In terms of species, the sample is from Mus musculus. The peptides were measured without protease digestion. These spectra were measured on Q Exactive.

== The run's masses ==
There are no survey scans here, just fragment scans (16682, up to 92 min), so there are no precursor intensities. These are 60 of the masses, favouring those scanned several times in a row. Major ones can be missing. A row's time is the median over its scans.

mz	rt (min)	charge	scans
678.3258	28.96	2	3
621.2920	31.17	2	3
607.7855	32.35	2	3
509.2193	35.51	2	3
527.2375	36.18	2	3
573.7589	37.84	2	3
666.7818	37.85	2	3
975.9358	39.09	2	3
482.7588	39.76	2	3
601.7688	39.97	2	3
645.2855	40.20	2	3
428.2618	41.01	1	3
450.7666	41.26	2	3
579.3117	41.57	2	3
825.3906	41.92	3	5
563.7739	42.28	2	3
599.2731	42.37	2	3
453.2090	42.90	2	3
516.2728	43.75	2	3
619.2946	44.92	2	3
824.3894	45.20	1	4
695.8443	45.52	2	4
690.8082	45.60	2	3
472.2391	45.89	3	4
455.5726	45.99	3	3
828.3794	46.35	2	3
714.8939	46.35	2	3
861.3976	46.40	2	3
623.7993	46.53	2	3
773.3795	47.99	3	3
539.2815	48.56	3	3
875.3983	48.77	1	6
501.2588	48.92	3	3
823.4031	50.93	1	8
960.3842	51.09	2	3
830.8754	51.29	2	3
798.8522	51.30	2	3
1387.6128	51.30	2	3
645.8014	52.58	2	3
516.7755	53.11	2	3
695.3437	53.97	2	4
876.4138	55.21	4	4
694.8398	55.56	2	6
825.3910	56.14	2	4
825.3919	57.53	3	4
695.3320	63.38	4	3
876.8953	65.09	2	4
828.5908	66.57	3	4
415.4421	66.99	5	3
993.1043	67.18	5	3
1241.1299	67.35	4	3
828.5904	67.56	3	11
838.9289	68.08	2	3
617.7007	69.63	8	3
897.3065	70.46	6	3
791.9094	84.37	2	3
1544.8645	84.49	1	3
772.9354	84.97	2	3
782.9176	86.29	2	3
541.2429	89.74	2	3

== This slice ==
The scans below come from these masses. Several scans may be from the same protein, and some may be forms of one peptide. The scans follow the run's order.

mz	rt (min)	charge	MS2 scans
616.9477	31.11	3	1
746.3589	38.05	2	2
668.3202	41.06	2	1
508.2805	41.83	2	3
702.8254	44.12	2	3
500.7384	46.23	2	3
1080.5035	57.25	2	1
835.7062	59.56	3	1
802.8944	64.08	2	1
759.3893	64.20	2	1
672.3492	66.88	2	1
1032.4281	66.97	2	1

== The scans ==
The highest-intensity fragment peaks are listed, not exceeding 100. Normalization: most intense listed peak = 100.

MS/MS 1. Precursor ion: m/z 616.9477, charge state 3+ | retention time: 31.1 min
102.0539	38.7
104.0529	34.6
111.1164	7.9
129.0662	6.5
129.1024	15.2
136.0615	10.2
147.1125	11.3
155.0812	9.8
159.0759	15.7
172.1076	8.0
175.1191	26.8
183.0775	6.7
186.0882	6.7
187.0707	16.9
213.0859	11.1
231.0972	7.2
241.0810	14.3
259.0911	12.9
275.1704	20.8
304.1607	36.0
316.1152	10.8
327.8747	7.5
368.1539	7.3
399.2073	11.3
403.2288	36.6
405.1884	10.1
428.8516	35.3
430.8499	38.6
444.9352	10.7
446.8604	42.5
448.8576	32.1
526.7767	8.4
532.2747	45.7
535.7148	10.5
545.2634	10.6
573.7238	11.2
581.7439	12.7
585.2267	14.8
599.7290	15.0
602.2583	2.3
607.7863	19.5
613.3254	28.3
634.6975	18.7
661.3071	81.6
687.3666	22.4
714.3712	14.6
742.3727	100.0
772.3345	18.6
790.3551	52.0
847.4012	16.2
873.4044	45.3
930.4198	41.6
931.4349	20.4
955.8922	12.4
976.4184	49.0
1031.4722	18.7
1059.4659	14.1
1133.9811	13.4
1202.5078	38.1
Potential peptides: {"VVREEEMGEEEEVER": 0.99}
Fragment ions:
- b6, 742.3727
- y5, 661.3071
- y6, 790.3551
- y8, 976.4184
- y4, 532.2747
- b7, 873.4044
- b8, 930.4198
- immonium E, 102.0539
- y3, 403.2288
- y2, 304.1607
- immonium M, 104.0529
- b5, 613.3254
- y1, 175.1191
- a9, 1031.4722
- y6-H2O, 772.3345
- GE internal, 187.0707
- GE-CO internal, 159.0759
- a6, 714.3712
- EE-H2O internal, 241.0810
- b9, 1059.4659
- EE internal, 259.0911
- GEE internal, 316.1152
- EE-CO internal, 231.0972

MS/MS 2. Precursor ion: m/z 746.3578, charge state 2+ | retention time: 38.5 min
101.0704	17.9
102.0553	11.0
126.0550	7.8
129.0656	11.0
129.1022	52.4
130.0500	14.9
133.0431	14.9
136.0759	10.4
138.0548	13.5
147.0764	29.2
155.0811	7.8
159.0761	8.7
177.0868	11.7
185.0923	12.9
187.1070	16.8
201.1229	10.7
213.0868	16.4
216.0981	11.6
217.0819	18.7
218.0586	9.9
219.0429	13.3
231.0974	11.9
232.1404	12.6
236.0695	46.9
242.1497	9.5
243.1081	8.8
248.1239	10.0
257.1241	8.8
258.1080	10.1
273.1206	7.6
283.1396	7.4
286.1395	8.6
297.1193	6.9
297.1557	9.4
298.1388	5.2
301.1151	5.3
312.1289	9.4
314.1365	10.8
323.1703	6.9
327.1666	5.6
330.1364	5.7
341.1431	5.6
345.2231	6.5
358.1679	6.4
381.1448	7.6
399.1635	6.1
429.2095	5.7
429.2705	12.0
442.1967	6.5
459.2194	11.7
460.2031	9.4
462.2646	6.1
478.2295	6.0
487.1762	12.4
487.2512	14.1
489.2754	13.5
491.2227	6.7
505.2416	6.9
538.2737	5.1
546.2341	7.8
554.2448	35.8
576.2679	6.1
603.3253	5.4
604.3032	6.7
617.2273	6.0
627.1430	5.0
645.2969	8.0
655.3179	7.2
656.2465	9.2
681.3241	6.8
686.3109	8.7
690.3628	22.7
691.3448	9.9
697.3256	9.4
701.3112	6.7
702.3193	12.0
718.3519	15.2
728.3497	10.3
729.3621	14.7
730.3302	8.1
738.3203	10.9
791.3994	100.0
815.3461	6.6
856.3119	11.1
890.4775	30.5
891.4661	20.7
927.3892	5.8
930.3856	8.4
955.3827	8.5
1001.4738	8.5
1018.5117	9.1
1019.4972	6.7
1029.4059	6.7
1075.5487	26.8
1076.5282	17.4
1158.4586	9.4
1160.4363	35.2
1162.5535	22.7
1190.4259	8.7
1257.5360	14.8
Potential peptides: {"AGGGSSGQVTSNGSIGR": 0.99}
Fragment ions:
- y8, 791.3994
- y9, 890.4775
- y11, 1075.5487
- y7, 690.3628
- a2, 101.0704
- y5, 489.2754
- y2, 232.1404
- y16-NH3++, 702.3193
- b2, 129.0656
- b5-H2O, 312.1289
- y10, 1018.5117
- b4, 243.1081
- y14-NH3++, 645.2969
- SGQ internal, 273.1206
- b9, 701.3112
- y3, 345.2231
- b6-H2O, 399.1635
- b5, 330.1364
- y6, 603.3253
- y11++, 538.2737

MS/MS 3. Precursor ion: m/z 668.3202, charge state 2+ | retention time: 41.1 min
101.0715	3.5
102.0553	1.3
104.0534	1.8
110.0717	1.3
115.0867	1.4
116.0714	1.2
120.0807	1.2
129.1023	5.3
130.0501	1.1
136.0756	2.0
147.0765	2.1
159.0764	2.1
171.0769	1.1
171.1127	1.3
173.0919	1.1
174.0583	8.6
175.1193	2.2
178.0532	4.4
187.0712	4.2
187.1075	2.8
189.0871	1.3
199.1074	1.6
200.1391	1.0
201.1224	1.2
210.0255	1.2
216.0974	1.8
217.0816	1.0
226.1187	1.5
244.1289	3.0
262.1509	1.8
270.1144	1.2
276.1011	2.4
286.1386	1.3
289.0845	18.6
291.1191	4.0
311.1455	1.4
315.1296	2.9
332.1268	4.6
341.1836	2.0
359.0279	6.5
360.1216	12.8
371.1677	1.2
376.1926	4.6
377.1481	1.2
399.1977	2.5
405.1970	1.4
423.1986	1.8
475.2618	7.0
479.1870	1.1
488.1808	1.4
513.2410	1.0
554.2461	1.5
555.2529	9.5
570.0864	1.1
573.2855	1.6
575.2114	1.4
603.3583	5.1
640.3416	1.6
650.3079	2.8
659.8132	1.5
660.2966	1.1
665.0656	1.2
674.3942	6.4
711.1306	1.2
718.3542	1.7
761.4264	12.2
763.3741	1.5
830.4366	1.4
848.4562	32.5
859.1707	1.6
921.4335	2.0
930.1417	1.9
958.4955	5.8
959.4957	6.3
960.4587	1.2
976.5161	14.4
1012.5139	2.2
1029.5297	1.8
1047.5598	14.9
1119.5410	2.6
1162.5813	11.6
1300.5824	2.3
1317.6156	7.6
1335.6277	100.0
Potential peptides: {"[Acetyl]-MDAQSSAKVNSR": 0.99}
Fragment ions:
- prec, 1335.6277
- y8, 848.4562
- b2, 289.0845
- y10, 1047.5598
- y9, 976.5161
- b3, 360.1216
- y7, 761.4264
- y11, 1162.5813
- b1, 174.0583
- y4, 475.2618
- y6, 674.3942
- y9-NH3, 959.4957
- y9-H2O, 958.4955
- y5, 603.3583
- a3, 332.1268
- y3, 376.1926
- DA internal, 187.0712
- immonium Q, 101.0715
- DAQ internal, 315.1296
- y1, 175.1193
- SA internal, 159.0764
- y2, 262.1509
- QS internal, 216.0974
- immonium M, 104.0534
- y11-NH3++, 573.2855
- prec-NH3++, 659.8132
- b4, 488.1808
- b5, 575.2114
- AK internal, 200.1391

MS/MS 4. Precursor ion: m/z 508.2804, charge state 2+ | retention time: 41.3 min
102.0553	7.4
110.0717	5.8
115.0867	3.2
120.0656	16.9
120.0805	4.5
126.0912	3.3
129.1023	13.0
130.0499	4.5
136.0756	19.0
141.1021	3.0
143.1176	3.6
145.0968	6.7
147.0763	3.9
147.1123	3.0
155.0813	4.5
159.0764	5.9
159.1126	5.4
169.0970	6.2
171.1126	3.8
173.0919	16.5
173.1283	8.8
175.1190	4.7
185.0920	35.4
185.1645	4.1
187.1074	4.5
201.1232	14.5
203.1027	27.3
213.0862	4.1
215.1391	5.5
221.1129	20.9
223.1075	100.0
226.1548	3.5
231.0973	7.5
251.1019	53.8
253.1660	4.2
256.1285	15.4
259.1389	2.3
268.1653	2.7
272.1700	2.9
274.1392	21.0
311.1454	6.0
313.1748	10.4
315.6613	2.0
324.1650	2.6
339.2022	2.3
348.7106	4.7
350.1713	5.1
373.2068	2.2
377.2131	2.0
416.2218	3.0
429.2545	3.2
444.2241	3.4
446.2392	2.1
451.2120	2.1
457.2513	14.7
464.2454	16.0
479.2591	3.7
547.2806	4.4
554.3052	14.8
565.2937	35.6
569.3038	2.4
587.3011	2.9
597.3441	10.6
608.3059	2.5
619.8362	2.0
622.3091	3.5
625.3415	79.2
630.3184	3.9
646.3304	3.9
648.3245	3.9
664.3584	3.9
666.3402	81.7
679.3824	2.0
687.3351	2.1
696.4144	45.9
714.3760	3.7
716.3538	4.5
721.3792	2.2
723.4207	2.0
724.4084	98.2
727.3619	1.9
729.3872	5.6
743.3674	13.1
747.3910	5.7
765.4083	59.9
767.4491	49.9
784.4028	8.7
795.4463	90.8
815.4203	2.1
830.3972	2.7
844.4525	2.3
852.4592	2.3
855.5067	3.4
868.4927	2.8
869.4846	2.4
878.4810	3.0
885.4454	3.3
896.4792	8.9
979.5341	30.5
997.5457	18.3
Potential peptides: {"RTQAPAVATT": 0.95}
Fragment ions:
- b7, 724.4084
- b8, 795.4463
- b6, 625.3415
- a8, 767.4491
- a7, 696.4144
- y2-H2O, 203.1027
- y3-H2O, 274.1392
- y2, 221.1129
- y1, 120.0656
- b5, 554.3052
- b4, 457.2513
- a6, 597.3441
- b6++, 313.1748
- y1-H2O, 102.0553
- a4, 429.2545
- b9-H2O, 878.4810
- PAV internal, 268.1653
- APAV internal, 339.2022
- y4-H2O, 373.2068

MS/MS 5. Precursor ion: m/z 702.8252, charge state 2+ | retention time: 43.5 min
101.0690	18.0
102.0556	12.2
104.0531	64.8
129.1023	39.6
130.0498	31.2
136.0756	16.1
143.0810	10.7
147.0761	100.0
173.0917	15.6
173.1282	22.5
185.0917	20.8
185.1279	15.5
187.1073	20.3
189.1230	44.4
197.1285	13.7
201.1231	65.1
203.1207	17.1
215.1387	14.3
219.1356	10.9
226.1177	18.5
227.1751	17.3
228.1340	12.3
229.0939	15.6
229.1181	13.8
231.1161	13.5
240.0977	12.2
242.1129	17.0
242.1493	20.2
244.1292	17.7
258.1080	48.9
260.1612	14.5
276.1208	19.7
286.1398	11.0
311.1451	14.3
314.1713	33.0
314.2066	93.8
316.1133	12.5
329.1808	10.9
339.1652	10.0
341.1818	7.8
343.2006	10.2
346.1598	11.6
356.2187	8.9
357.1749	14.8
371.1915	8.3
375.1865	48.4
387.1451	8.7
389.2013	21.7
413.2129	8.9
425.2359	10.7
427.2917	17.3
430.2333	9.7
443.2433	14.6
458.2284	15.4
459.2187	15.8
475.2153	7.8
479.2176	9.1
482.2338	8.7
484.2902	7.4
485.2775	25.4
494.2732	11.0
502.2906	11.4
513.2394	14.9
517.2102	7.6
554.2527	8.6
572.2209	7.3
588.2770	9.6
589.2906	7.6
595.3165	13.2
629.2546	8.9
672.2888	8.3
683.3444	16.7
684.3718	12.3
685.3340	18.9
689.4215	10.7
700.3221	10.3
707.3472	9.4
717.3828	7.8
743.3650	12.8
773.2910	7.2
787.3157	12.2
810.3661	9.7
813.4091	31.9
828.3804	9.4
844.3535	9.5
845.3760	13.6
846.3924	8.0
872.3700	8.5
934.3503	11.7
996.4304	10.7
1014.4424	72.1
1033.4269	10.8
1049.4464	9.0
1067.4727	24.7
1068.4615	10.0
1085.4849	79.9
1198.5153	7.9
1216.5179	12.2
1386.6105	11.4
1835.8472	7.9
Potential peptides: {"AAVGGSAGEQEGAMVA": 0.98}
Fragment ions:
- b13, 1085.4849
- b12, 1014.4424
- immonium M, 104.0531
- AGE internal, 258.1080
- y2, 189.1230
- b13-H2O, 1067.4727
- b3, 242.1493
- immonium Q, 101.0690
- AVG internal, 228.1340
- immonium E, 102.0556
- b14, 1216.5179
- AGE-H2O internal, 240.0977
- b2, 143.0810
- b12-H2O, 996.4304
- b9, 700.3221
- b13-NH3, 1068.4615
- b10-H2O, 810.3661
- b10, 828.3804
- y11, 1049.4464
- b14-H2O, 1198.5153

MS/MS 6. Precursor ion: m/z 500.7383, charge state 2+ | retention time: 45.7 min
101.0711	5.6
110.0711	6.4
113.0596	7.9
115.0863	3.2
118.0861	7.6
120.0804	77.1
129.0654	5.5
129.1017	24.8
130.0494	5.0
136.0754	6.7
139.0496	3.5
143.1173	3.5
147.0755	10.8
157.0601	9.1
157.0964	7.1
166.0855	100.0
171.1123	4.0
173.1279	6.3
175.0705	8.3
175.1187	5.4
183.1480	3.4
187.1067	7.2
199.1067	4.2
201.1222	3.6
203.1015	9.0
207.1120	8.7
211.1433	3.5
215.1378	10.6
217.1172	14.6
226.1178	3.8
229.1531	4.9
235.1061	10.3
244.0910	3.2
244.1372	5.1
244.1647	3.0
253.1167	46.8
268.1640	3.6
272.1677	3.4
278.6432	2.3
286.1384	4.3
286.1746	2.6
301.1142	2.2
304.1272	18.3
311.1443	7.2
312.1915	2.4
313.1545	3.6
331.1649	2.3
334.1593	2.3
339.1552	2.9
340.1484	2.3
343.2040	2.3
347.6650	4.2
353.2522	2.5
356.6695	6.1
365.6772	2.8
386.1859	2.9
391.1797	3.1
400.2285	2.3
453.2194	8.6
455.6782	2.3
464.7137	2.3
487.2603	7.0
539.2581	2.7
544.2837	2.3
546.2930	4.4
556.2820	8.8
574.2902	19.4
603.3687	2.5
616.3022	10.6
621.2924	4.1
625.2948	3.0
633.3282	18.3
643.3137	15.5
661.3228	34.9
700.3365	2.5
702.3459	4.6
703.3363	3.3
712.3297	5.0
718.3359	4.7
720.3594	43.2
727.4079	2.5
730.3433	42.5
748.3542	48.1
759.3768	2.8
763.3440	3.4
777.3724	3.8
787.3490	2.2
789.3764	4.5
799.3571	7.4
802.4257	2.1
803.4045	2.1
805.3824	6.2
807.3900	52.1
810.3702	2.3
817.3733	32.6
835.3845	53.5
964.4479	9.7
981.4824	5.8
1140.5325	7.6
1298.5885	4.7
Potential peptides: no confident match

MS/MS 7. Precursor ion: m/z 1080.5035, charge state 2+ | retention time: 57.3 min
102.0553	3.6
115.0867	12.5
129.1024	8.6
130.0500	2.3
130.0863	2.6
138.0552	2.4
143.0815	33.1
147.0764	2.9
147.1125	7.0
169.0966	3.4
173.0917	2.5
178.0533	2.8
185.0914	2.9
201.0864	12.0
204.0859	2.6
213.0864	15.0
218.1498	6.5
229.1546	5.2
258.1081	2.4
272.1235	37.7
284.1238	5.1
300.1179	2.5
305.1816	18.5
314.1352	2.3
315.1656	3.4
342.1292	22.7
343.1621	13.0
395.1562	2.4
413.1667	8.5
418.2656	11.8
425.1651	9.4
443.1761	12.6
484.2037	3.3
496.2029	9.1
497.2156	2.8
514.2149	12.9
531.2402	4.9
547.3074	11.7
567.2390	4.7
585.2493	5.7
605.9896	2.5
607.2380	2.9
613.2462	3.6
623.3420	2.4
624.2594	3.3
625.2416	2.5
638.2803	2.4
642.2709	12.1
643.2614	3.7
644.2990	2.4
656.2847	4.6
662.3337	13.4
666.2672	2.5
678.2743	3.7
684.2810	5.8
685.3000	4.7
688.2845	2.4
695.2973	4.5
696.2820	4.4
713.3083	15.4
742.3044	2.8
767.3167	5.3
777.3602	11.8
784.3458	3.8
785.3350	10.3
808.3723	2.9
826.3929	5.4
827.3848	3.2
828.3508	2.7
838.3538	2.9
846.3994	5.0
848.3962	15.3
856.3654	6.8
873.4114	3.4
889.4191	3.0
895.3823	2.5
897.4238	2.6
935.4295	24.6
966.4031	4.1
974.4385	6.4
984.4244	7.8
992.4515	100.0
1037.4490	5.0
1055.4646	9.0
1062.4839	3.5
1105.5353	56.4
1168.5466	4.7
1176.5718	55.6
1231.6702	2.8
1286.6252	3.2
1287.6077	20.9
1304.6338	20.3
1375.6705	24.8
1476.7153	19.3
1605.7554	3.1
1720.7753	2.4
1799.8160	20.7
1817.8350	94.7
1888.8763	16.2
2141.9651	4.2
Potential peptides: {"AAEAPDETAQALGSADDELSAK": 0.99}
Fragment ions:
- y10, 992.4515
- y18, 1817.8350
- y11, 1105.5353
- y12, 1176.5718
- b3, 272.1235
- b2, 143.0815
- y14, 1375.6705
- y9, 935.4295
- PDE internal, 342.1292
- y13-NH3, 1287.6077
- y18-H2O, 1799.8160
- y13, 1304.6338
- y15, 1476.7153
- y3, 305.1816
- y19, 1888.8763
- y8, 848.3962
- PD internal, 213.0864
- y6, 662.3337
- b4, 343.1621
- PDETA internal, 514.2149
- PDET internal, 443.1761
- a2, 115.0867
- PDETAQ internal, 642.2709
- AE internal, 201.0864
- y7, 777.3602
- y4, 418.2656
- y5, 547.3074
- b8, 785.3350
- b11, 1055.4646
- y1-H2O, 129.1024
- EAPD internal, 413.1667
- b10, 984.4244
- y1, 147.1125
- b9, 856.3654
- y2, 218.1498
- y10-H2O, 974.4385
- b7, 684.2810
- b8-H2O, 767.3167
- APD internal, 284.1238
- b11-H2O, 1037.4490
- b12, 1168.5466
- a7, 656.2847
- immonium E, 102.0553
- a4, 315.1656
- AP internal, 169.0966
- y13-H2O, 1286.6252
- y16, 1605.7554
- b9-H2O, 838.3538
- PD-CO internal, 185.0914
- y1-NH3, 130.0863
- TA internal, 173.0917
- b7-H2O, 666.2672
- y17, 1720.7753
- y13-NH3++, 644.2990

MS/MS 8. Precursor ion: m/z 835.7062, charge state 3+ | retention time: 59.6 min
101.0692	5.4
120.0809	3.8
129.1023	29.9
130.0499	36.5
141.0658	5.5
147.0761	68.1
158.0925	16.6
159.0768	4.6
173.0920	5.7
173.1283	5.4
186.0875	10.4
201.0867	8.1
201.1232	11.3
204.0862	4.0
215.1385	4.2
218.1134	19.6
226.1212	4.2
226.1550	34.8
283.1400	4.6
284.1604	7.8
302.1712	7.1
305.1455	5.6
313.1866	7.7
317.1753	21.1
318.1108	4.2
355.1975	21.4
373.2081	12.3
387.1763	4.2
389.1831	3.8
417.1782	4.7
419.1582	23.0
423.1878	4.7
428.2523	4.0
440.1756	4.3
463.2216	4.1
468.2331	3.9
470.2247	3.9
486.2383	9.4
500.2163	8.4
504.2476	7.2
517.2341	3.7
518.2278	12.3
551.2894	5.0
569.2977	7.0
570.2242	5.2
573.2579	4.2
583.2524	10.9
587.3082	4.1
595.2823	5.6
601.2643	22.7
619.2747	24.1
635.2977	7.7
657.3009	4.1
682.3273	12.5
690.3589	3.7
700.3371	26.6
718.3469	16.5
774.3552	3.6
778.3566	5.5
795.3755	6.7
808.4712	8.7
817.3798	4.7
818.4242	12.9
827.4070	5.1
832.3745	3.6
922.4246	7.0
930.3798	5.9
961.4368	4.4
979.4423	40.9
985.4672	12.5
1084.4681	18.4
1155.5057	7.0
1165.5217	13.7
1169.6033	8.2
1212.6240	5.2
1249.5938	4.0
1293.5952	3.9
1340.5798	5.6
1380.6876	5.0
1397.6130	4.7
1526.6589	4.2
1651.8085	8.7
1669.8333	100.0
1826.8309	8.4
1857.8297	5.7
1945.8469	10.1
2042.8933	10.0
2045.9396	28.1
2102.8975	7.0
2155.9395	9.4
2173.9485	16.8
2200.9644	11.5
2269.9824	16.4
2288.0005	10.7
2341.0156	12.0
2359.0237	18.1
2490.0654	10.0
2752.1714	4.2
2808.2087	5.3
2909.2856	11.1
Potential peptides: {"NAPKPGNWDSSDAWGSRTDGTSAQ": 0.90}
Fragment ions:
- y1, 147.0761
- y10, 979.4423
- y1-NH3, 130.0499
- y2, 218.1134
- b23, 2359.0237
- a2, 158.0925
- b22-H2O, 2269.9824
- y11, 1165.5217
- b23-H2O, 2341.0156
- b21, 2200.9644
- b22, 2288.0005
- b2, 186.0875
- b19, 2042.8933
- b17, 1826.8309
- y2-NH3, 201.0867
- y9, 922.4246
- y3, 305.1455
- b13, 1340.5798
- y8-H2O, 817.3798
- b3, 283.1400
- y10-H2O, 961.4368
- b14, 1526.6589

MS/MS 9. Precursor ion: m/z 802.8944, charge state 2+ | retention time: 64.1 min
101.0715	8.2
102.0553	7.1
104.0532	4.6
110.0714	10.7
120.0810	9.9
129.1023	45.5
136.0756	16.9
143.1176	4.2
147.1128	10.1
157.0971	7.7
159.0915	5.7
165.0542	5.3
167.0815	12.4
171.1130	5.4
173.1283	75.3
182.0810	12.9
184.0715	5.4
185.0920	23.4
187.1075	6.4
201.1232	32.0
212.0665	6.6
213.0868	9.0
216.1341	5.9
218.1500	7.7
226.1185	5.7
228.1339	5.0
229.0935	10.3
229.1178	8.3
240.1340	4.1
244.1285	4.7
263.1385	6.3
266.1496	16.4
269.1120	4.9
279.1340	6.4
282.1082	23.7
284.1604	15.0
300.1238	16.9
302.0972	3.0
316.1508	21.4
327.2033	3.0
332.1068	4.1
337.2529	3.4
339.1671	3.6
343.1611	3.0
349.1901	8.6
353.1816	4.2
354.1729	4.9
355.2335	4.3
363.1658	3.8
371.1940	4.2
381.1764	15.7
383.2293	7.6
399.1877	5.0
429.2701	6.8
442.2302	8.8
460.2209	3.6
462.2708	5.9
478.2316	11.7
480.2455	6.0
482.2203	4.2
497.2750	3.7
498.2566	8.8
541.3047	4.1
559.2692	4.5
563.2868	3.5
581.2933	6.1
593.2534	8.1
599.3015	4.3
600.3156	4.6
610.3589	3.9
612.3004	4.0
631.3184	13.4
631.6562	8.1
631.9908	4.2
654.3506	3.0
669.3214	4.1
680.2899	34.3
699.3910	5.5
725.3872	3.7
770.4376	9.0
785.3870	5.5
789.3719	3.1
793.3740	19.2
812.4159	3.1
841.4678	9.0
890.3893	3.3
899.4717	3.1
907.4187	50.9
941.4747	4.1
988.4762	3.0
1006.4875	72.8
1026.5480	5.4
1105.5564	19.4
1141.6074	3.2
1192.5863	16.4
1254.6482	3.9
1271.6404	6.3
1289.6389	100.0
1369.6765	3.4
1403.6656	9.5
Potential peptides: {"SIDPSVVNISDEMAK": 0.99}
Fragment ions:
- y12, 1289.6389
- a2, 173.1283
- y9, 1006.4875
- y8, 907.4187
- y1-H2O, 129.1023
- y6, 680.2899
- b2, 201.1232
- PS internal, 185.0920
- b3, 316.1508
- y10, 1105.5564
- y7, 793.3740
- PSV-H2O internal, 266.1496
- y11, 1192.5863
- PSV internal, 284.1604
- PS-H2O internal, 167.0815
- y4, 478.2316
- y1, 147.1128
- DP internal, 213.0868
- y3, 349.1901
- ID internal, 229.1178
- y5, 593.2534
- PS-CO internal, 157.0971
- y2, 218.1500
- PSVV internal, 383.2293
- immonium E, 102.0553
- SV internal, 187.1075
- y12-H2O, 1271.6404
- b6-H2O, 581.2933
- NI internal, 228.1339
- DPSV internal, 399.1877
- immonium M, 104.0532
- b6, 599.3015
- b5-H2O, 482.2203
- SDE internal, 332.1068
- PSVVNI internal, 610.3589
- PSVVN internal, 497.2750
- y4-H2O, 460.2209
- y8-NH3, 890.3893
- b8, 812.4159
- VNI internal, 327.2033
- y9-H2O, 988.4762

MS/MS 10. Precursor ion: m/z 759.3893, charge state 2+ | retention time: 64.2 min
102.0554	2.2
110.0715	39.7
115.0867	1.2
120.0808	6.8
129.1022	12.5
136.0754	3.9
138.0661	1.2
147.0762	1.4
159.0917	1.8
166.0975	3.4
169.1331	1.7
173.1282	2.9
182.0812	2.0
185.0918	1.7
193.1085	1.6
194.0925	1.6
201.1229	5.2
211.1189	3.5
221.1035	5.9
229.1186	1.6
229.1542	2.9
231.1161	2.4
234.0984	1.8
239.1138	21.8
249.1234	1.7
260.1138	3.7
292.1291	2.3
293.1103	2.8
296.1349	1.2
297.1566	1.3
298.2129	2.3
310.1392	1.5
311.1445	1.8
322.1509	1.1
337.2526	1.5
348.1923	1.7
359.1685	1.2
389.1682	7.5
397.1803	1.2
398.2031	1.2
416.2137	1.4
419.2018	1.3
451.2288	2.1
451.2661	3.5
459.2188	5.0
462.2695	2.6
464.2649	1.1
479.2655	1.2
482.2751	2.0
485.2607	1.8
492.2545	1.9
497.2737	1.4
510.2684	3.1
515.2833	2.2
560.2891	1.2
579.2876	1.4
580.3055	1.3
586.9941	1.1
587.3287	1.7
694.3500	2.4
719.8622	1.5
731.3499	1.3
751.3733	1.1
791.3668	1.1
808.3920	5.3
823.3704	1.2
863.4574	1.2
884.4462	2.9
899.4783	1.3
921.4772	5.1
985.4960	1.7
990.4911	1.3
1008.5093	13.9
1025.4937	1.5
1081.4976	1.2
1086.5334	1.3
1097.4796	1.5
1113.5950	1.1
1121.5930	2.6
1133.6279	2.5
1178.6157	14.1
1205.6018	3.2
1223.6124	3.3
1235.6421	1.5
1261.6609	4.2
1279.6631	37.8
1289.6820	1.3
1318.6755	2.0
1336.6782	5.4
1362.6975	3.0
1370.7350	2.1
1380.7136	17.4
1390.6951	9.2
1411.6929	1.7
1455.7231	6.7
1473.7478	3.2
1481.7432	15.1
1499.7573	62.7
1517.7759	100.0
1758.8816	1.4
Potential peptides: {"HTTGLSLNNERLY": 0.99}
Fragment ions:
- prec, 1517.7759
- immonium H, 110.0715
- y11, 1279.6631
- b2, 239.1138
- y12, 1380.7136
- y10, 1178.6157
- y8, 1008.5093
- b2-H2O, 221.1035
- y6, 808.3920
- y7, 921.4772
- y11-H2O, 1261.6609
- immonium Y, 136.0754
- a2, 211.1189
- y3, 451.2661
- b11, 1223.6124
- b11-H2O, 1205.6018
- b5, 510.2684
- y12-H2O, 1362.6975
- y9, 1121.5930
- y5, 694.3500
- immonium E, 102.0554
- y1, 182.0812
- a5, 482.2751
- b12-H2O, 1318.6755
- b5-H2O, 492.2545
- b6-H2O, 579.2876
- y4, 580.3055
- y8-H2O, 990.4911
- b4, 397.1803
- b3-H2O, 322.1509
- y6-NH3, 791.3668

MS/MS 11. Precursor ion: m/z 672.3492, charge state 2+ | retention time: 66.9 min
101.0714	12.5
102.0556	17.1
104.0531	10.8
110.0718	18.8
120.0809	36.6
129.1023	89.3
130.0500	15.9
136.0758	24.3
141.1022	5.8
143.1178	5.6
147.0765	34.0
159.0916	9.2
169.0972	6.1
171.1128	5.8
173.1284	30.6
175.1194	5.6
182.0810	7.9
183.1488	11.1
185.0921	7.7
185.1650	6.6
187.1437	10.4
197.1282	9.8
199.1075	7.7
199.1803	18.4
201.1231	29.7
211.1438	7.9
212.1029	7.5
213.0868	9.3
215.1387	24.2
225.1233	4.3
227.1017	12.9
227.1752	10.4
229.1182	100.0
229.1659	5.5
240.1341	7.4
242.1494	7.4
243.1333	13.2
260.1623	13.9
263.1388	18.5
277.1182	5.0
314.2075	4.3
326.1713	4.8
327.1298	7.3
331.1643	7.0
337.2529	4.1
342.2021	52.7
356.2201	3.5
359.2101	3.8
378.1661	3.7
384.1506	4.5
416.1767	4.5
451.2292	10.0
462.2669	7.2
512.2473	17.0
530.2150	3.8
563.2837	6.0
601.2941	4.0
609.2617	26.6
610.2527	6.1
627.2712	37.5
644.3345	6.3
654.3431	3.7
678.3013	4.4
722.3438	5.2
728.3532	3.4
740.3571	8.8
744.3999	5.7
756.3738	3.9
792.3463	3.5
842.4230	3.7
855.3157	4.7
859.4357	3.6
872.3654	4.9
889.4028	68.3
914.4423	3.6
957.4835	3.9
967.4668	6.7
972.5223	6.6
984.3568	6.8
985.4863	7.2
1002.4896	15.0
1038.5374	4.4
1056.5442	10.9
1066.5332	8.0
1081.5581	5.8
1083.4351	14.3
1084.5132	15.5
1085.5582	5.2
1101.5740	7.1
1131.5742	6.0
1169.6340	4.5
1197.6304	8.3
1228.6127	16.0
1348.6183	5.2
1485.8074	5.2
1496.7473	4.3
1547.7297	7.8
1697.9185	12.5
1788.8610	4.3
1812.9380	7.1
Potential peptides: {"VEILPNDGKDPF": 0.99}
Fragment ions:
- b2, 229.1182
- y8, 889.4028
- b3, 342.2021
- PNDGKD internal, 627.2712
- immonium F, 120.0809
- a2, 201.1231
- y2, 263.1388
- immonium E, 102.0556
- PNDGK internal, 512.2473
- y9, 1002.4896
- PND internal, 327.1298
- y5, 563.2837
- b10, 1081.5581
- DGKD internal, 416.1767
- PNDG internal, 384.1506
- a3, 314.2075
- y3, 378.1661
- y7, 792.3463
- EIL internal, 356.2201

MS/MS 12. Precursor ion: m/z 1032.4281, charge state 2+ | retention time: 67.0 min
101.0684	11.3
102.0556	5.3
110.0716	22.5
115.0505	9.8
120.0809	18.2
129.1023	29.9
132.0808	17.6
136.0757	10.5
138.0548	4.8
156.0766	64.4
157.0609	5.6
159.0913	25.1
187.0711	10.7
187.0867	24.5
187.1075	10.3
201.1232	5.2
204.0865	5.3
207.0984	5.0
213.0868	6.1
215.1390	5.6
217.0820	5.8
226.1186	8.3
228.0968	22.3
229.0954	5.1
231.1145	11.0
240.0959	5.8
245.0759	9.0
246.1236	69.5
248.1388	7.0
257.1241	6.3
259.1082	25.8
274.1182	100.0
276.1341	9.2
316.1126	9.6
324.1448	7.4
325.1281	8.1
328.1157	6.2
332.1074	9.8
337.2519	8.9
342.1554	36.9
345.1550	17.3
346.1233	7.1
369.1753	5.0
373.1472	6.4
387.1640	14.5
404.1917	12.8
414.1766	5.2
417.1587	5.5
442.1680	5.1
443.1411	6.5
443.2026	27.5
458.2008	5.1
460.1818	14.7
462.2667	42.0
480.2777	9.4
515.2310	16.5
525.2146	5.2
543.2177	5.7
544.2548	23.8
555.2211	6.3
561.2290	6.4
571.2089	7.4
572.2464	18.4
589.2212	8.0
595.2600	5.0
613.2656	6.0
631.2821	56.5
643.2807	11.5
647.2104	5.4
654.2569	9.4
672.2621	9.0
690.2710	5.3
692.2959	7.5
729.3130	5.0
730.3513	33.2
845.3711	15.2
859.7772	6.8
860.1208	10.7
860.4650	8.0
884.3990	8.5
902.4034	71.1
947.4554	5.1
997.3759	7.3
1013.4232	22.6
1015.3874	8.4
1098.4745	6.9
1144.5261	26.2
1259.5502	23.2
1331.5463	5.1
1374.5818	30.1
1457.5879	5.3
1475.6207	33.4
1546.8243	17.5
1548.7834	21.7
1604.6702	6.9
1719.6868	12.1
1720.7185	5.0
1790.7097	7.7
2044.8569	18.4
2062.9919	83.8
Potential peptides: {"SWADETDDLEGDVSTTWH": 0.99}
Fragment ions:
- b2, 274.1182
- y8, 902.4034
- a2, 246.1236
- y1, 156.0766
- y5, 631.2821
- y2, 342.1554
- y13, 1475.6207
- y6, 730.3513
- y12, 1374.5818
- y3, 443.2026
- y10, 1144.5261
- immonium W, 159.0913
- y4, 544.2548
- y11, 1259.5502
- y9-H2O, 1013.4232
- immonium H, 110.0716
- b3, 345.1550
- y7, 845.3711
- b4, 460.1818
- y15, 1719.6868
- AD internal, 187.0711
- VS internal, 187.1075
- TDD internal, 332.1074
- ADE internal, 316.1126
- b6-H2O, 672.2621
- DE internal, 245.0759
- b5, 589.2212
- b5-H2O, 571.2089
- y2-H2O, 324.1448
- DET internal, 346.1233
- y14, 1604.6702
- a5, 561.2290
- WAD internal, 373.1472
- DET-H2O internal, 328.1157
- y5-H2O, 613.2656
- TD internal, 217.0820
- ADET internal, 417.1587
- immonium E, 102.0556
- b6, 690.2710
- b4-H2O, 442.1680
- y13-H2O++, 729.3130

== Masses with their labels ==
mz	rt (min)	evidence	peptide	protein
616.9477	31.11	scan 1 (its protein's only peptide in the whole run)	VVREEEMGEEEEVER	Chd4 (rests on one peptide)
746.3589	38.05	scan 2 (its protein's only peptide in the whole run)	AGGGSSGQVTSNGSIGR	Clptm1 (rests on one peptide)
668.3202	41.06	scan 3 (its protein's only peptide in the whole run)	[Acetyl]-MDAQSSAKVNSR	Pcyt1a (rests on one peptide)
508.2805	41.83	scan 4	RTQAPAVATT	Rps2
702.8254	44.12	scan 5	AAVGGSAGEQEGAMVA	Hnrnpd
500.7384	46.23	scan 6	unassigned	-
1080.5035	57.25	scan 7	AAEAPDETAQALGSADDELSAK	Efhd2
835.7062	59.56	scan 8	NAPKPGNWDSSDAWGSRTDGTSAQ	Snx9
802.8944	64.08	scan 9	SIDPSVVNISDEMAK	Slc4a7
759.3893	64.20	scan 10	HTTGLSLNNERLY	Mttp
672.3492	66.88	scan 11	VEILPNDGKDPF	Snx9
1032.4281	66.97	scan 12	SWADETDDLEGDVSTTWH	Eif4b

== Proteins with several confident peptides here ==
- Scans 8 and 11: 2 peptides of Sorting nexin-9 (Snx9, Q91VH2). These scans cover residues 57-68 and 112-135 of its 595 residues.